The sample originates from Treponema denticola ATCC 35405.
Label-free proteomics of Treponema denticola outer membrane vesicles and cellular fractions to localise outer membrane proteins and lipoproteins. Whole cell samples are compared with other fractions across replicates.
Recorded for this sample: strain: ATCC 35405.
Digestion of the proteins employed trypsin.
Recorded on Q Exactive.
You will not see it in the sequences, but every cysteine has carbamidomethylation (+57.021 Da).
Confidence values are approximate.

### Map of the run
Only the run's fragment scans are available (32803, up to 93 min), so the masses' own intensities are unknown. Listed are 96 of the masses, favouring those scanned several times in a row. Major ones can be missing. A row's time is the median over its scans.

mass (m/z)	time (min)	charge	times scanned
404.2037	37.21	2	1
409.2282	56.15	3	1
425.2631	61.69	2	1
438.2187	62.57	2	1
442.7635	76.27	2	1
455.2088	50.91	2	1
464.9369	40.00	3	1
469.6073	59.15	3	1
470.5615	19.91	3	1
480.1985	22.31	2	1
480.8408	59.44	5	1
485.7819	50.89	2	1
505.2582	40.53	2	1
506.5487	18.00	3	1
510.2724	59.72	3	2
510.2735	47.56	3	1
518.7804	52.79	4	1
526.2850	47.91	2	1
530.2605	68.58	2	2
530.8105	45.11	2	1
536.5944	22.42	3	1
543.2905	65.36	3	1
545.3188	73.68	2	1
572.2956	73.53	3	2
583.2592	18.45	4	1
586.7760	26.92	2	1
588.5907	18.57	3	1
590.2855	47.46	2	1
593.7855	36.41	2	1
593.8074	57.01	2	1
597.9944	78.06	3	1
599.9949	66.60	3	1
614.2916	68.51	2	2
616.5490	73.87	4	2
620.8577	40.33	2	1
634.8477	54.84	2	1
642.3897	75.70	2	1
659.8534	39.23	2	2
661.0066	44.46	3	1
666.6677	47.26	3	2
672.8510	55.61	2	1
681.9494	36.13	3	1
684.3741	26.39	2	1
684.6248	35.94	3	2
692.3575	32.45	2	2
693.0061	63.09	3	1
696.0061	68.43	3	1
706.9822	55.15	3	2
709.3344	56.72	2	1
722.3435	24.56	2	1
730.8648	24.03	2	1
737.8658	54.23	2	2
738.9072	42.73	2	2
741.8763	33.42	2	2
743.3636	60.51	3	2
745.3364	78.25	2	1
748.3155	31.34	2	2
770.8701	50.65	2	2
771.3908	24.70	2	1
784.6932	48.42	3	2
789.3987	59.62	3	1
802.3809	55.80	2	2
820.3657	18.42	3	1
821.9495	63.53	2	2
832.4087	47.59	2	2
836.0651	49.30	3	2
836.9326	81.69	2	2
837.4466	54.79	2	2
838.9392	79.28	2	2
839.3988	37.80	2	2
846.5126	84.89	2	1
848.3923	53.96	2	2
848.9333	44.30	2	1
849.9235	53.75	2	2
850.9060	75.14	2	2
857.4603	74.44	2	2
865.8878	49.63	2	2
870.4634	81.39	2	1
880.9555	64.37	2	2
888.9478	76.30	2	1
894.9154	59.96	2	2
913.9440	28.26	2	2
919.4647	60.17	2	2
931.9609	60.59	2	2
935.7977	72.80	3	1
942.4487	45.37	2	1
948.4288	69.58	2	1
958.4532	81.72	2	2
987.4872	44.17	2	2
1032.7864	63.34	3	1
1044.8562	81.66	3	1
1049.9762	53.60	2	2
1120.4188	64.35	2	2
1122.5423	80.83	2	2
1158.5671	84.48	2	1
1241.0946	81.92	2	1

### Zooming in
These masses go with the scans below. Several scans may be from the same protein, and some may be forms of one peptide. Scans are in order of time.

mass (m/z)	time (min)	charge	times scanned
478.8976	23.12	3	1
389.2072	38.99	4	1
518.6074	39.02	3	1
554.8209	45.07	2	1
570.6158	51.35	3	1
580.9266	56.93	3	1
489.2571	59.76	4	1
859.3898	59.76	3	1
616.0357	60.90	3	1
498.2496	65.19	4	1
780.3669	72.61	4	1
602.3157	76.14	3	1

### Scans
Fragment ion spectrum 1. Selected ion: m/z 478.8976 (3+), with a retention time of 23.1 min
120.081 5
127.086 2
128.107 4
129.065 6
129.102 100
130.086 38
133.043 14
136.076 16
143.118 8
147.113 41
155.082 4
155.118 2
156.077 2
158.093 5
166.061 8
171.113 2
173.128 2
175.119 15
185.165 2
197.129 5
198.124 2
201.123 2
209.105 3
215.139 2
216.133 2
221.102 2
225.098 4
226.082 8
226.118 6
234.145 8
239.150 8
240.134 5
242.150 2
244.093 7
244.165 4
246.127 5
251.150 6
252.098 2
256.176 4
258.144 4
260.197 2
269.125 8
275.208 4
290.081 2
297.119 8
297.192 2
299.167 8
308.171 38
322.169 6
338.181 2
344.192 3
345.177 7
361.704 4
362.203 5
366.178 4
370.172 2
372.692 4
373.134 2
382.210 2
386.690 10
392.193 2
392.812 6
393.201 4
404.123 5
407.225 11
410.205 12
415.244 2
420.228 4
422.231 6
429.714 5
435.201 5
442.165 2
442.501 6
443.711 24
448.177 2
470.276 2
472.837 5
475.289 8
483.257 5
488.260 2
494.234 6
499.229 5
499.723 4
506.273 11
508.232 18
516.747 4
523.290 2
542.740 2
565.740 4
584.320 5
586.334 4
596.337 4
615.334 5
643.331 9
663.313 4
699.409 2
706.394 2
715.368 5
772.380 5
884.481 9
Explained peaks: 120.081 b2-NH3 2+, 129.102 y1-H2O, 130.086 y1-NH3, 133.043 Imm-C(cam), 136.076 Imm-Y, 147.113 y1, 239.150 b2-NH3, 256.176 b2, 260.197 y2, 322.169 b5 2+, 373.134 internal ENE, 386.690 b6 2+, 404.123 internal NEC, 420.228 y3, 435.201 b7-NH3 2+, 443.711 b7 2+, 488.260 b4-H2O, 499.229 b8-H2O 2+, 499.723 b8-NH3 2+, 506.273 b4, 508.232 b8 2+, 615.334 a5, 643.331 b5, 663.313 y5, 772.380 b6
Proposed peptides: {"VRYSHENECIK": "99%"}

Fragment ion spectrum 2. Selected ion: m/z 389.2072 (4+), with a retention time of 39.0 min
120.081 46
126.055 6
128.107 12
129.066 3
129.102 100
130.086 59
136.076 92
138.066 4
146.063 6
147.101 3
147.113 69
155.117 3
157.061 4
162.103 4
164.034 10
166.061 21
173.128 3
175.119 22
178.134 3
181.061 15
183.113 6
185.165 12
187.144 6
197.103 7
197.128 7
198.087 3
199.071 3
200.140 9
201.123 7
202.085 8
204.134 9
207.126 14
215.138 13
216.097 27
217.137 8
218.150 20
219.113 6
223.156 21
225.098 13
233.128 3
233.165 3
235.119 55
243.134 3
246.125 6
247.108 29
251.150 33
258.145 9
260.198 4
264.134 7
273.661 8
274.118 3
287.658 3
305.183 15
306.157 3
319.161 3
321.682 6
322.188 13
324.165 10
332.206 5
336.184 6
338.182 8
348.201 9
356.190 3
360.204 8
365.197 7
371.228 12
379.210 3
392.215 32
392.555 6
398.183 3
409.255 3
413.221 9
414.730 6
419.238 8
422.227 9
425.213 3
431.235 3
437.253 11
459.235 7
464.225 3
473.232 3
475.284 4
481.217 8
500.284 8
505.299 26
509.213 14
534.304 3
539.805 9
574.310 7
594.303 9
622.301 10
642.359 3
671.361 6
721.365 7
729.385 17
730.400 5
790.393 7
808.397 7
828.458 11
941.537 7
Explained peaks: 129.102 y1-H2O, 130.086 y1-NH3, 136.076 Imm-Y, 147.113 y1, 198.087 b2-H2O, 199.071 b2-NH3, 200.140 y2-H2O, 201.123 y2-NH3, 216.097 b2, 218.150 y2, 305.183 y3, 306.157 internal VSH-H2O, 321.682 y6 2+, 324.165 internal VSH, 338.182 internal SHL, 348.201 internal PHL, 356.190 y7-H2O 2+, 360.204 y10 3+, 365.197 y7 2+, 392.215 y4, 392.555 y11 3+, 398.183 internal YPH, 413.221 b7 2+, 414.730 y8 2+, 425.213 internal SHLS, 437.253 internal HLVS, 505.299 y5, 534.304 internal PHLVS, 539.805 y10 2+, 642.359 y6, 671.361 internal PHLVSH, 729.385 y7, 808.397 b7-NH3, 828.458 y8, 941.537 y9
Proposed peptides: {"SQYPHLVSHLSSAK": "99%"}

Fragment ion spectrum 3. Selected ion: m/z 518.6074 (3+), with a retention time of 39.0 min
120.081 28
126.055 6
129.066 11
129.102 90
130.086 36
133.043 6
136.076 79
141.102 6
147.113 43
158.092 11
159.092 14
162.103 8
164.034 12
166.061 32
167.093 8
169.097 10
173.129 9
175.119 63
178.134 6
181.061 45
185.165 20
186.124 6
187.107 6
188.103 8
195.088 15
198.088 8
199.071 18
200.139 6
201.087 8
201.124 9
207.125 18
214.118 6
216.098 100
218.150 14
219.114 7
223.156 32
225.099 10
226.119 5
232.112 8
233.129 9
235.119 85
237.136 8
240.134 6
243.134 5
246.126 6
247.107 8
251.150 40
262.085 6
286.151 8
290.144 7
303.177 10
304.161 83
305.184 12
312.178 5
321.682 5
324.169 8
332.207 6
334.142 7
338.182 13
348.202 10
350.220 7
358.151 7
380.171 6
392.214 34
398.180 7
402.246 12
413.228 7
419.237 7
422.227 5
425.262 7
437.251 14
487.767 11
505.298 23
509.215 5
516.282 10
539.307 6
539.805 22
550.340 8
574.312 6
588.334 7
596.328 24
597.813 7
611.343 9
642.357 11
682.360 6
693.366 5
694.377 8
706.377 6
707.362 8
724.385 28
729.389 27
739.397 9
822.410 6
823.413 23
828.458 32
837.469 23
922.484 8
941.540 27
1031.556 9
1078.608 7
The same neutral mass as scan 2, in a different charge state and at about the same time. The peaks in common include that scan's y4, y5, y6, y6 2+, y7, y8, y9 and y10 2+.
Explained peaks: 129.102 y1-H2O, 130.086 y1-NH3, 136.076 Imm-Y, 147.113 y1, 188.103 a2, 198.088 b2-H2O, 199.071 b2-NH3, 200.139 y2-H2O, 201.124 y2-NH3, 216.098 b2, 218.150 y2, 305.184 y3, 321.682 y6 2+, 324.169 internal VSH, 338.182 internal SHL, 348.202 internal PHL, 350.220 internal HLV, 392.214 y4, 398.180 internal YPH, 437.251 internal HLVS, 505.298 y5, 539.805 y10 2+, 588.334 y11 2+, 642.357 y6, 729.389 y7, 828.458 y8, 941.540 y9, 1078.608 y10
Proposed peptides: {"SQYPHLVSHLSSAK": "99%"}

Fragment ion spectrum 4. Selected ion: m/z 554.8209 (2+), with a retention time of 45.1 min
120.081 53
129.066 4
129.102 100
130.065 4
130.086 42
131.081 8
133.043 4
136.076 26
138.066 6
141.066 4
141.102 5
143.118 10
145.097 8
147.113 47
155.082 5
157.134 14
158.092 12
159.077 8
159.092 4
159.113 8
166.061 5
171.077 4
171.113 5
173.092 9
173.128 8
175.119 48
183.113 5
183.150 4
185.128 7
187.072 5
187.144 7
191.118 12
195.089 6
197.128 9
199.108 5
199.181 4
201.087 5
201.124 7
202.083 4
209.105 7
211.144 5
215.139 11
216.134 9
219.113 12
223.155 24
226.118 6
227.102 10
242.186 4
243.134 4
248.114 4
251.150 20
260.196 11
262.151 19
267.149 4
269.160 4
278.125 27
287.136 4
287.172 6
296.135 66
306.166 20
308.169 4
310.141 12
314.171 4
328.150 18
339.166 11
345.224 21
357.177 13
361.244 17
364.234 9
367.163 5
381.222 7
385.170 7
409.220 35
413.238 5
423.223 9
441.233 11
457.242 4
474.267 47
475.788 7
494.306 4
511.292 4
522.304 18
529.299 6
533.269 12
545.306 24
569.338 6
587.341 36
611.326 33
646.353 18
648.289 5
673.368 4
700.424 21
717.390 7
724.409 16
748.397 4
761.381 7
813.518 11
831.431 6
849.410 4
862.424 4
Explained peaks: 129.102 y1-H2O, 130.086 y1-NH3, 131.081 a2, 141.066 b2-H2O, 147.113 y1, 159.077 b2, 242.186 y2-H2O, 260.196 y2, 278.125 b3-H2O, 296.135 b3, 310.141 internal PET-H2O, 328.150 internal PET, 361.244 y3, 364.234 internal HIL, 381.222 a4, 409.220 b4, 441.233 internal LPET, 475.788 y8 2+, 494.306 a5, 522.304 b5, 587.341 y5, 700.424 y6, 748.397 b7, 831.431 b8-H2O
Proposed peptides: {"SAHILPETLK": "99%"}
Probable second peptide in the scan: SKAIEITSNATAEGLR [z=3] - 175.119 y1, 216.134 b2, 287.172 b3, 345.224 y3, 474.267 y4, 529.299 b5, 545.306 y5, 646.353 y6, 717.390 y7

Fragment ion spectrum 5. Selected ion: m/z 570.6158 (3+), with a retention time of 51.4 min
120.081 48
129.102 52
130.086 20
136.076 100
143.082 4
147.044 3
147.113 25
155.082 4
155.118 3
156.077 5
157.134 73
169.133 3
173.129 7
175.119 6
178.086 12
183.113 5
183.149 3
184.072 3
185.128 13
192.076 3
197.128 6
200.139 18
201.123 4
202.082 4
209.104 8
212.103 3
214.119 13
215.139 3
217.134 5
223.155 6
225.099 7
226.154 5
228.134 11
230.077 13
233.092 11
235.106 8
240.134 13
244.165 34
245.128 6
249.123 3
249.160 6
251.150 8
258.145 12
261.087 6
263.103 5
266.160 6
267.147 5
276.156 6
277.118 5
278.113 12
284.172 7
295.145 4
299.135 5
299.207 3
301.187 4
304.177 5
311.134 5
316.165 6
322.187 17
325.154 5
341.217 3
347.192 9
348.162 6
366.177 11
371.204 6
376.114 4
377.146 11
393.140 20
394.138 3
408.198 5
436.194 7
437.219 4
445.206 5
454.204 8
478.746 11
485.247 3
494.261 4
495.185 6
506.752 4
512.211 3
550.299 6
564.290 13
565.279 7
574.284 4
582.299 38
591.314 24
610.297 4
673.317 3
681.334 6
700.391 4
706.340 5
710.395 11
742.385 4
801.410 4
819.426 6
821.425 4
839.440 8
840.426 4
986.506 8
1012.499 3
Explained peaks: 120.081 Imm-F, 129.102 y1-H2O, 130.086 y1-NH3, 136.076 Imm-Y, 147.113 y1, 157.134 a2, 184.072 internal NS-H2O, 185.128 b2, 202.082 internal NS, 212.103 internal PN, 225.099 internal SH, 226.154 internal KP, 230.077 internal ND, 235.106 internal DF-CO, 240.134 internal EK-H2O, 249.123 internal FE-CO, 258.145 internal EK, 263.103 internal DF, 266.160 y2-H2O, 267.147 y2-NH3, 277.118 internal FE, 278.113 internal YN, 284.172 y2, 295.145 internal FF, 299.135 internal PNS, 371.204 y3, 377.146 internal NDF, 393.140 internal YND, 436.194 internal PNSH, 445.206 b4-NH3, 485.247 y4, 564.290 y5-H2O, 582.299 y5, 673.317 y11-NH3 2+, 710.395 y6, 821.425 y7-H2O, 839.440 y7, 986.506 y8
Proposed peptides: {"ALYNDFFEKPNSHK": "99%"}

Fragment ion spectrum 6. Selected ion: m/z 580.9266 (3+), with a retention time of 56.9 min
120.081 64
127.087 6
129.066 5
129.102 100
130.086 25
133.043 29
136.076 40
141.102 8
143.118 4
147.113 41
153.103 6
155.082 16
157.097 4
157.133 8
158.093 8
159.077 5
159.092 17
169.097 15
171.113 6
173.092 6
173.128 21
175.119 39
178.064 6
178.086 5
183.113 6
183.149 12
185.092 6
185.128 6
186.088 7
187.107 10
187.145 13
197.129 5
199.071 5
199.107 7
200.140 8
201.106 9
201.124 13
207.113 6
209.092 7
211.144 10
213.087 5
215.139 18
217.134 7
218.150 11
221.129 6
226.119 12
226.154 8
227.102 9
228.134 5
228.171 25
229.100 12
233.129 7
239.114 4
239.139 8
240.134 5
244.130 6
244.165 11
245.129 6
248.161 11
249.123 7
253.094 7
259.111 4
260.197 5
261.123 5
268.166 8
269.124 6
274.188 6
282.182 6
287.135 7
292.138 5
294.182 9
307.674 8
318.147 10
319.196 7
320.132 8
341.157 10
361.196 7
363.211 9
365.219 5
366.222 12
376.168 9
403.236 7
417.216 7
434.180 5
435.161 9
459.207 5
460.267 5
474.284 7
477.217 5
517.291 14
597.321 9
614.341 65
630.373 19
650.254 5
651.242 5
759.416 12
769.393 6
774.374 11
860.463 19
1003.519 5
Explained peaks: 120.081 Imm-F, 133.043 Imm-C(cam), 158.093 y1-NH3, 159.092 Imm-W, 175.119 y1, 226.119 b2-H2O, 227.102 b2-NH3, 244.130 b2, 274.188 y2, 307.674 y5 2+, 376.168 internal PMF, 460.267 y3, 477.217 internal PMFT, 517.291 y4, 597.321 y5-NH3, 614.341 y5, 774.374 y6
Proposed peptides: {"DKPMFTSCCPGWVR": "99%"}

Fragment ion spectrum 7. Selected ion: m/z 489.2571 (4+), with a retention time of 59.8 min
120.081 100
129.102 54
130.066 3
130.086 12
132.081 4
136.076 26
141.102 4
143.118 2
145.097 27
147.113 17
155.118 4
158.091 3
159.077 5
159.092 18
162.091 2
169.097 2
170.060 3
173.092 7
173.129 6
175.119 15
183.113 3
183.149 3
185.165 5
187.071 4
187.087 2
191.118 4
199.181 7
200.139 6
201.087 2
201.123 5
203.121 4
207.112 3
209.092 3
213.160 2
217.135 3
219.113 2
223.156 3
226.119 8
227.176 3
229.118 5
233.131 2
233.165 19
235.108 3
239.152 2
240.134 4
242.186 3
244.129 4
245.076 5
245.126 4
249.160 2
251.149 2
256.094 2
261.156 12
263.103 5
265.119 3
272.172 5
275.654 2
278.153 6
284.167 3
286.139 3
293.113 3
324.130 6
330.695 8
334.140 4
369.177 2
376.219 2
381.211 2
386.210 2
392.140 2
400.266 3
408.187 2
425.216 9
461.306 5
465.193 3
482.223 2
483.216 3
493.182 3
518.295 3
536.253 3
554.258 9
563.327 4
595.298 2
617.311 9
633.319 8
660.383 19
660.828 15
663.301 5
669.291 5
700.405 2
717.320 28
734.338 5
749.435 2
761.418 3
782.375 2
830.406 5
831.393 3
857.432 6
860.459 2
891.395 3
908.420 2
Explained peaks: 129.102 y1-H2O, 130.086 y1-NH3, 145.097 a2, 147.113 y1, 159.092 Imm-W, 173.092 b2, 244.129 y2-NH3, 261.156 y2, 381.211 y7 2+, 518.295 y5, 633.319 y6, 761.418 y7
Proposed peptides: {"TAWGEHIGLDLKDASVNK": "90%"}

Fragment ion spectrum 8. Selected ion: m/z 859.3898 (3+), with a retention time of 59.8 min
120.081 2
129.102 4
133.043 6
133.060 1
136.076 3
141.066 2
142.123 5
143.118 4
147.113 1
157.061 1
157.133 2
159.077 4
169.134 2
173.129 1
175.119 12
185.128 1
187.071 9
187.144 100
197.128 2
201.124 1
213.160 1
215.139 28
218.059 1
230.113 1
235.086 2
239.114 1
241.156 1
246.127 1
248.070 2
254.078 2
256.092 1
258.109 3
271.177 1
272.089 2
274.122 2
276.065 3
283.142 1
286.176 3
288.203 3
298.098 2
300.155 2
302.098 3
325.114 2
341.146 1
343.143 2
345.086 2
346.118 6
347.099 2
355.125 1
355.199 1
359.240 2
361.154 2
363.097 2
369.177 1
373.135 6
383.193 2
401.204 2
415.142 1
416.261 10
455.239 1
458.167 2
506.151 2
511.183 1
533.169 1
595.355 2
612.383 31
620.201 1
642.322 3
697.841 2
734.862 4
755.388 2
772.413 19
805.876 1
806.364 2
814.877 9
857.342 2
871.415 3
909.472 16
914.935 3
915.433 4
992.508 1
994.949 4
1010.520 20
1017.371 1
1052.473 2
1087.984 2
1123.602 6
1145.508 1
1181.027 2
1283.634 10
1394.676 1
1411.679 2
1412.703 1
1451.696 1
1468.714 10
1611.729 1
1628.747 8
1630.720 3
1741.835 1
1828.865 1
Explained peaks: 133.043 Imm-C(cam), 157.133 internal IA-CO, 159.077 internal AD-CO, 173.129 internal SL-CO, 175.119 y1, 185.128 internal IA, 187.071 internal AD, 187.144 a2, 197.128 b2-H2O, 201.124 internal SL, 215.139 b2, 218.059 internal CG, 239.114 internal TH, 246.127 internal LC-CO, 248.070 internal CS, 258.109 internal ADA, 271.177 y2-NH3, 274.122 internal LC, 276.065 internal DC, 286.176 b3, 288.203 y2, 298.098 internal HC, 300.155 internal IAD, 302.098 internal DAD, 343.143 internal CSL-H2O, 345.086 internal DCS-H2O, 346.118 internal CGQ, 347.099 internal ADC, 359.240 y3, 361.154 internal CSL, 363.097 internal DCS, 373.135 internal ADAD, 383.193 b4-H2O, 401.204 b4, 416.261 y4, 455.239 y8 2+, 506.151 internal CGQC, 595.355 y6-NH3, 612.383 y6, 642.322 y11 2+, 697.841 y12-NH3 2+, 734.862 y13 2+, 755.388 y7-NH3, 772.413 y7, 805.876 y14-H2O 2+, 806.364 y14-NH3 2+, 814.877 y14 2+, 871.415 y15 2+, 909.472 y8, 914.935 y16 2+, 915.433 y16 2+ iso1, 992.508 y9-H2O, 994.949 y17 2+, 1010.520 y9, 1052.473 y18 2+, 1087.984 y19 2+, 1123.602 y10, 1283.634 y11, 1394.676 y12-NH3, 1451.696 y13-NH3, 1468.714 y13, 1611.729 y14-NH3, 1628.747 y14, 1741.835 y15, 1828.865 y16
Proposed peptides: {"TIADADCSLCGQCITHCPVGALR via the M+1 peak": "99%"}

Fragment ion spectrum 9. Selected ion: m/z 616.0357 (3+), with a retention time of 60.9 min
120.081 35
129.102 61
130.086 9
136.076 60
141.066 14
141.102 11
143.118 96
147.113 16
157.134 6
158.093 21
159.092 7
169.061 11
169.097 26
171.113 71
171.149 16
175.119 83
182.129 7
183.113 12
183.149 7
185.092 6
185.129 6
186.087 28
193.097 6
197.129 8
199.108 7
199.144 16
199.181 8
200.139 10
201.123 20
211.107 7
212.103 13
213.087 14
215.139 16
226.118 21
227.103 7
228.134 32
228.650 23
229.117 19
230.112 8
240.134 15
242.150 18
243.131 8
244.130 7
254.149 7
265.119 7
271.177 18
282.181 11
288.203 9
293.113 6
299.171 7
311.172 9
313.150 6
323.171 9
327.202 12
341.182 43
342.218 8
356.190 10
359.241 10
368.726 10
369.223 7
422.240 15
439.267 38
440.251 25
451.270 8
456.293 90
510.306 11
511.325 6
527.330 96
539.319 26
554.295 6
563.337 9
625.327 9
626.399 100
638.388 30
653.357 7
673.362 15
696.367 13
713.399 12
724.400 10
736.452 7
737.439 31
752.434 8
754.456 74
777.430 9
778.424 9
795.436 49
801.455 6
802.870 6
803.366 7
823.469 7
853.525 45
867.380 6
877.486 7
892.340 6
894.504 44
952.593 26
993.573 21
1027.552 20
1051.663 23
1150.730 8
Explained peaks: 141.102 internal AP-CO, 143.118 a2, 157.134 internal AI-CO, 158.093 y1-NH3, 169.097 internal AP, 171.113 b2, 171.149 internal VV-CO, 175.119 y1, 185.092 internal PD-CO, 185.129 internal AI, 186.087 internal AN, 199.144 internal VV, 200.139 internal VQ-CO, 212.103 internal NP, 213.087 internal PD, 228.134 internal VQ, 228.650 y4 2+, 240.134 internal APA, 242.150 b3, 244.130 internal DK, 271.177 y2-NH3, 282.181 internal PAI, 288.203 y2, 299.171 internal QVA, 327.202 internal VVQ, 341.182 internal PDK, 356.190 b4, 359.241 y3, 369.223 y7-NH3 2+, 439.267 y4-NH3, 440.251 internal PDKV, 456.293 y4, 510.306 y5-NH3, 527.330 y5, 539.319 internal PDKVV, 626.399 y6, 638.388 internal PDKVVV, 696.367 b7, 754.456 y7, 777.430 b8-H2O, 795.436 b8, 853.525 y8, 894.504 b9, 952.593 y9, 993.573 b10, 1051.663 y10, 1150.730 y11
Proposed peptides: {"AVANPDKVVVVQVAPAIR": "99%"}

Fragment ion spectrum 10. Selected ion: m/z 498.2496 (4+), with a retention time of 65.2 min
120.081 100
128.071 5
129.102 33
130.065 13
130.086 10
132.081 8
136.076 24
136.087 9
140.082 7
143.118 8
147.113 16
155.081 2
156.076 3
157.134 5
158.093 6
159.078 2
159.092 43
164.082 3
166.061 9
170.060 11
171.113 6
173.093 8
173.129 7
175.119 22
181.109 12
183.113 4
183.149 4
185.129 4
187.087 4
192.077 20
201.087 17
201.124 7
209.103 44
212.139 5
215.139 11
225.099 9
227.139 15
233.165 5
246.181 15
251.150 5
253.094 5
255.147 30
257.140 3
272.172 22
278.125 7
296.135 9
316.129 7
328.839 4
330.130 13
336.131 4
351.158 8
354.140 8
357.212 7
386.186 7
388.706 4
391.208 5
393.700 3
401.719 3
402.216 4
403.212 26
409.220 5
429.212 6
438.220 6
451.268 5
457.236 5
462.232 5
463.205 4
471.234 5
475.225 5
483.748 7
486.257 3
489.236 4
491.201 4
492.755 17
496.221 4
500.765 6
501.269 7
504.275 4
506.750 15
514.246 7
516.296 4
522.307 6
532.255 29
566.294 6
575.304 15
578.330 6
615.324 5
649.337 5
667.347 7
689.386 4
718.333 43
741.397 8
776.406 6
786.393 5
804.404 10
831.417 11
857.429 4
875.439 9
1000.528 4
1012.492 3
Explained peaks: 120.081 Imm-F, 158.093 y1-NH3, 159.092 Imm-W, 173.129 internal SL-CO, 175.119 y1, 181.109 a2, 183.113 internal SL-H2O, 201.124 internal SL, 209.103 b2, 225.099 internal HS, 251.150 internal LH, 253.094 internal DH, 255.147 y2-NH3, 272.172 y2, 278.125 b3-H2O, 296.135 b3, 316.129 internal WE, 336.131 internal HTD-H2O, 351.158 y5-NH3 2+, 354.140 internal HTD, 386.186 y3-NH3, 391.208 b4-H2O, 403.212 y3, 409.220 b4, 429.212 b8-H2O 2+, 438.220 b8 2+, 451.268 internal HSLL, 491.201 internal HTDH, 506.750 b9 2+, 514.246 y4-H2O, 522.307 b5, 532.255 y4, 718.333 y5, 831.417 y6, 857.429 b8-H2O, 875.439 b8, 1012.492 b9
Proposed peptides: {"AHSLLHTDHFIWEMPR": "99%"}

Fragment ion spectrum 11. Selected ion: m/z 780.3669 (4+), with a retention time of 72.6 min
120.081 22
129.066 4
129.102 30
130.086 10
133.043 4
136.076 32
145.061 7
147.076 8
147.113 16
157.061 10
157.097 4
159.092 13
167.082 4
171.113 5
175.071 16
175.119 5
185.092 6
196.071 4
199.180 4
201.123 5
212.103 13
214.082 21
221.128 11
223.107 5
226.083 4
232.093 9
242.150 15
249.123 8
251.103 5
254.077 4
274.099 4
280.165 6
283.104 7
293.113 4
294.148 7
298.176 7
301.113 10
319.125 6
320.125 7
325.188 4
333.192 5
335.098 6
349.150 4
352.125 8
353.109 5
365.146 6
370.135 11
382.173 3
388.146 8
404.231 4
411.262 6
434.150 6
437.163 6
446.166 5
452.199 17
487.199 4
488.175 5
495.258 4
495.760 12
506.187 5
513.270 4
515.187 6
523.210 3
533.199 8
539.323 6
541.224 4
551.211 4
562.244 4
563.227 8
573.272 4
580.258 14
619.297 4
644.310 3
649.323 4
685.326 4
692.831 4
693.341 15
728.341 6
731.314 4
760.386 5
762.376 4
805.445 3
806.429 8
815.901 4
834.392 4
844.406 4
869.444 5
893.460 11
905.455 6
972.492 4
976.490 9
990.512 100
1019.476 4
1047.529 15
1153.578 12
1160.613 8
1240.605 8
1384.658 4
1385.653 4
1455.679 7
Explained peaks: none
Proposed peptides: not identified

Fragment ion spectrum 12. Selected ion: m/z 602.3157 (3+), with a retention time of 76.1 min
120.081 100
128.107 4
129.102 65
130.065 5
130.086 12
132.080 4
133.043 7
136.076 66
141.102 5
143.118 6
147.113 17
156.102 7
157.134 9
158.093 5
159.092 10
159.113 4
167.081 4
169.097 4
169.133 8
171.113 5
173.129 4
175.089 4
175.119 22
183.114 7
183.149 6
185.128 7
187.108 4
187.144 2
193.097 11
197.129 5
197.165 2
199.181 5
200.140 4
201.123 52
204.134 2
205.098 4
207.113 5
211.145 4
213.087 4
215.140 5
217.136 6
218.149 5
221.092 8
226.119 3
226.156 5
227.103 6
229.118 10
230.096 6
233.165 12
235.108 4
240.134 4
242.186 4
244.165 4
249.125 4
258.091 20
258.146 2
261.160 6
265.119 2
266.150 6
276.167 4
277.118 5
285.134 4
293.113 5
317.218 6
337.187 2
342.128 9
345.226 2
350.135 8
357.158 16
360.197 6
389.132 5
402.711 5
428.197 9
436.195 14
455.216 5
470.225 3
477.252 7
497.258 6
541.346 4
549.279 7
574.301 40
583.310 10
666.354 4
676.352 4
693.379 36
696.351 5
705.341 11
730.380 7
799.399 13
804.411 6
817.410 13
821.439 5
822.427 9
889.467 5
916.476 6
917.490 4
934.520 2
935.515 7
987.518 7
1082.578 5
Explained peaks: 120.081 Imm-F, 129.102 y1-H2O, 130.086 y1-NH3, 133.043 Imm-C(cam), 147.113 y1, 159.113 y3 2+, 169.097 b3-H2O 2+, 200.140 y2-H2O, 201.123 y2-NH3, 218.149 y2, 226.156 b2, 227.103 b4-NH3 2+, 240.134 internal SVA-H2O, 258.146 internal SVA, 317.218 y3, 337.187 b3-H2O, 342.128 internal PED, 357.158 internal PCV, 389.132 internal MPC, 428.197 internal PCVA, 455.216 internal PEDI, 470.225 b4, 477.252 y4, 574.301 y5, 583.310 b5, 705.341 y6, 730.380 b6, 799.399 b7-H2O, 817.410 b7, 889.467 y8, 916.476 b8, 987.518 b9, 1082.578 b10-H2O
Proposed peptides: {"KPEDIFSVAIMPCVAK": "99%"}
Probable second peptide in the scan: DIFGYEFIQPVHQGR [z=3] - 175.119 y1, 229.118 b2, 360.197 y3, 497.258 y4, 693.379 y6, 821.439 y7, 934.520 y8

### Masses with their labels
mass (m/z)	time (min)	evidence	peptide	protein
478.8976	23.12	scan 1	VRYSHENECIK	Fe-hydrogenase (Q73MB6)
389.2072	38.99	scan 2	SQYPHLVSHLSSAK	Fe-hydrogenase (Q73MB6)
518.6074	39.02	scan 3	SQYPHLVSHLSSAK	Fe-hydrogenase (Q73MB6)
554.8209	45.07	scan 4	SAHILPETLK	Fe-hydrogenase (Q73MB6)
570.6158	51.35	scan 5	ALYNDFFEKPNSHK	Fe-hydrogenase (Q73MB6)
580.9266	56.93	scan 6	DKPMFTSCCPGWVR	Fe-hydrogenase (Q73MB6)
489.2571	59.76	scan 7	TAWGEHIGLDLKDASVNK	Fe-hydrogenase (Q73MB6)
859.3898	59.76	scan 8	TIADADCSLCGQCITHCPVGALR via the M+1 peak	Fe-hydrogenase (Q73MB6)
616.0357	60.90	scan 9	AVANPDKVVVVQVAPAIR	Fe-hydrogenase (Q73MB6)
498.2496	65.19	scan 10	AHSLLHTDHFIWEMPR	Fe-hydrogenase (Q73MB6)
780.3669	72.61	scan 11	unassigned	-
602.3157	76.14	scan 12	KPEDIFSVAIMPCVAK	Fe-hydrogenase (Q73MB6)

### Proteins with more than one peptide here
- Scans 1, 2, 3, 4, 5, 6, 7, 8, 9, 10 and 12: 10 peptides of Fe-hydrogenase (TDE_1593, Q73MB6). These scans cover residues 182-204, 215-250, 292-305, 309-322, 343-358, 391-400 and 539-579 of its 596 residues.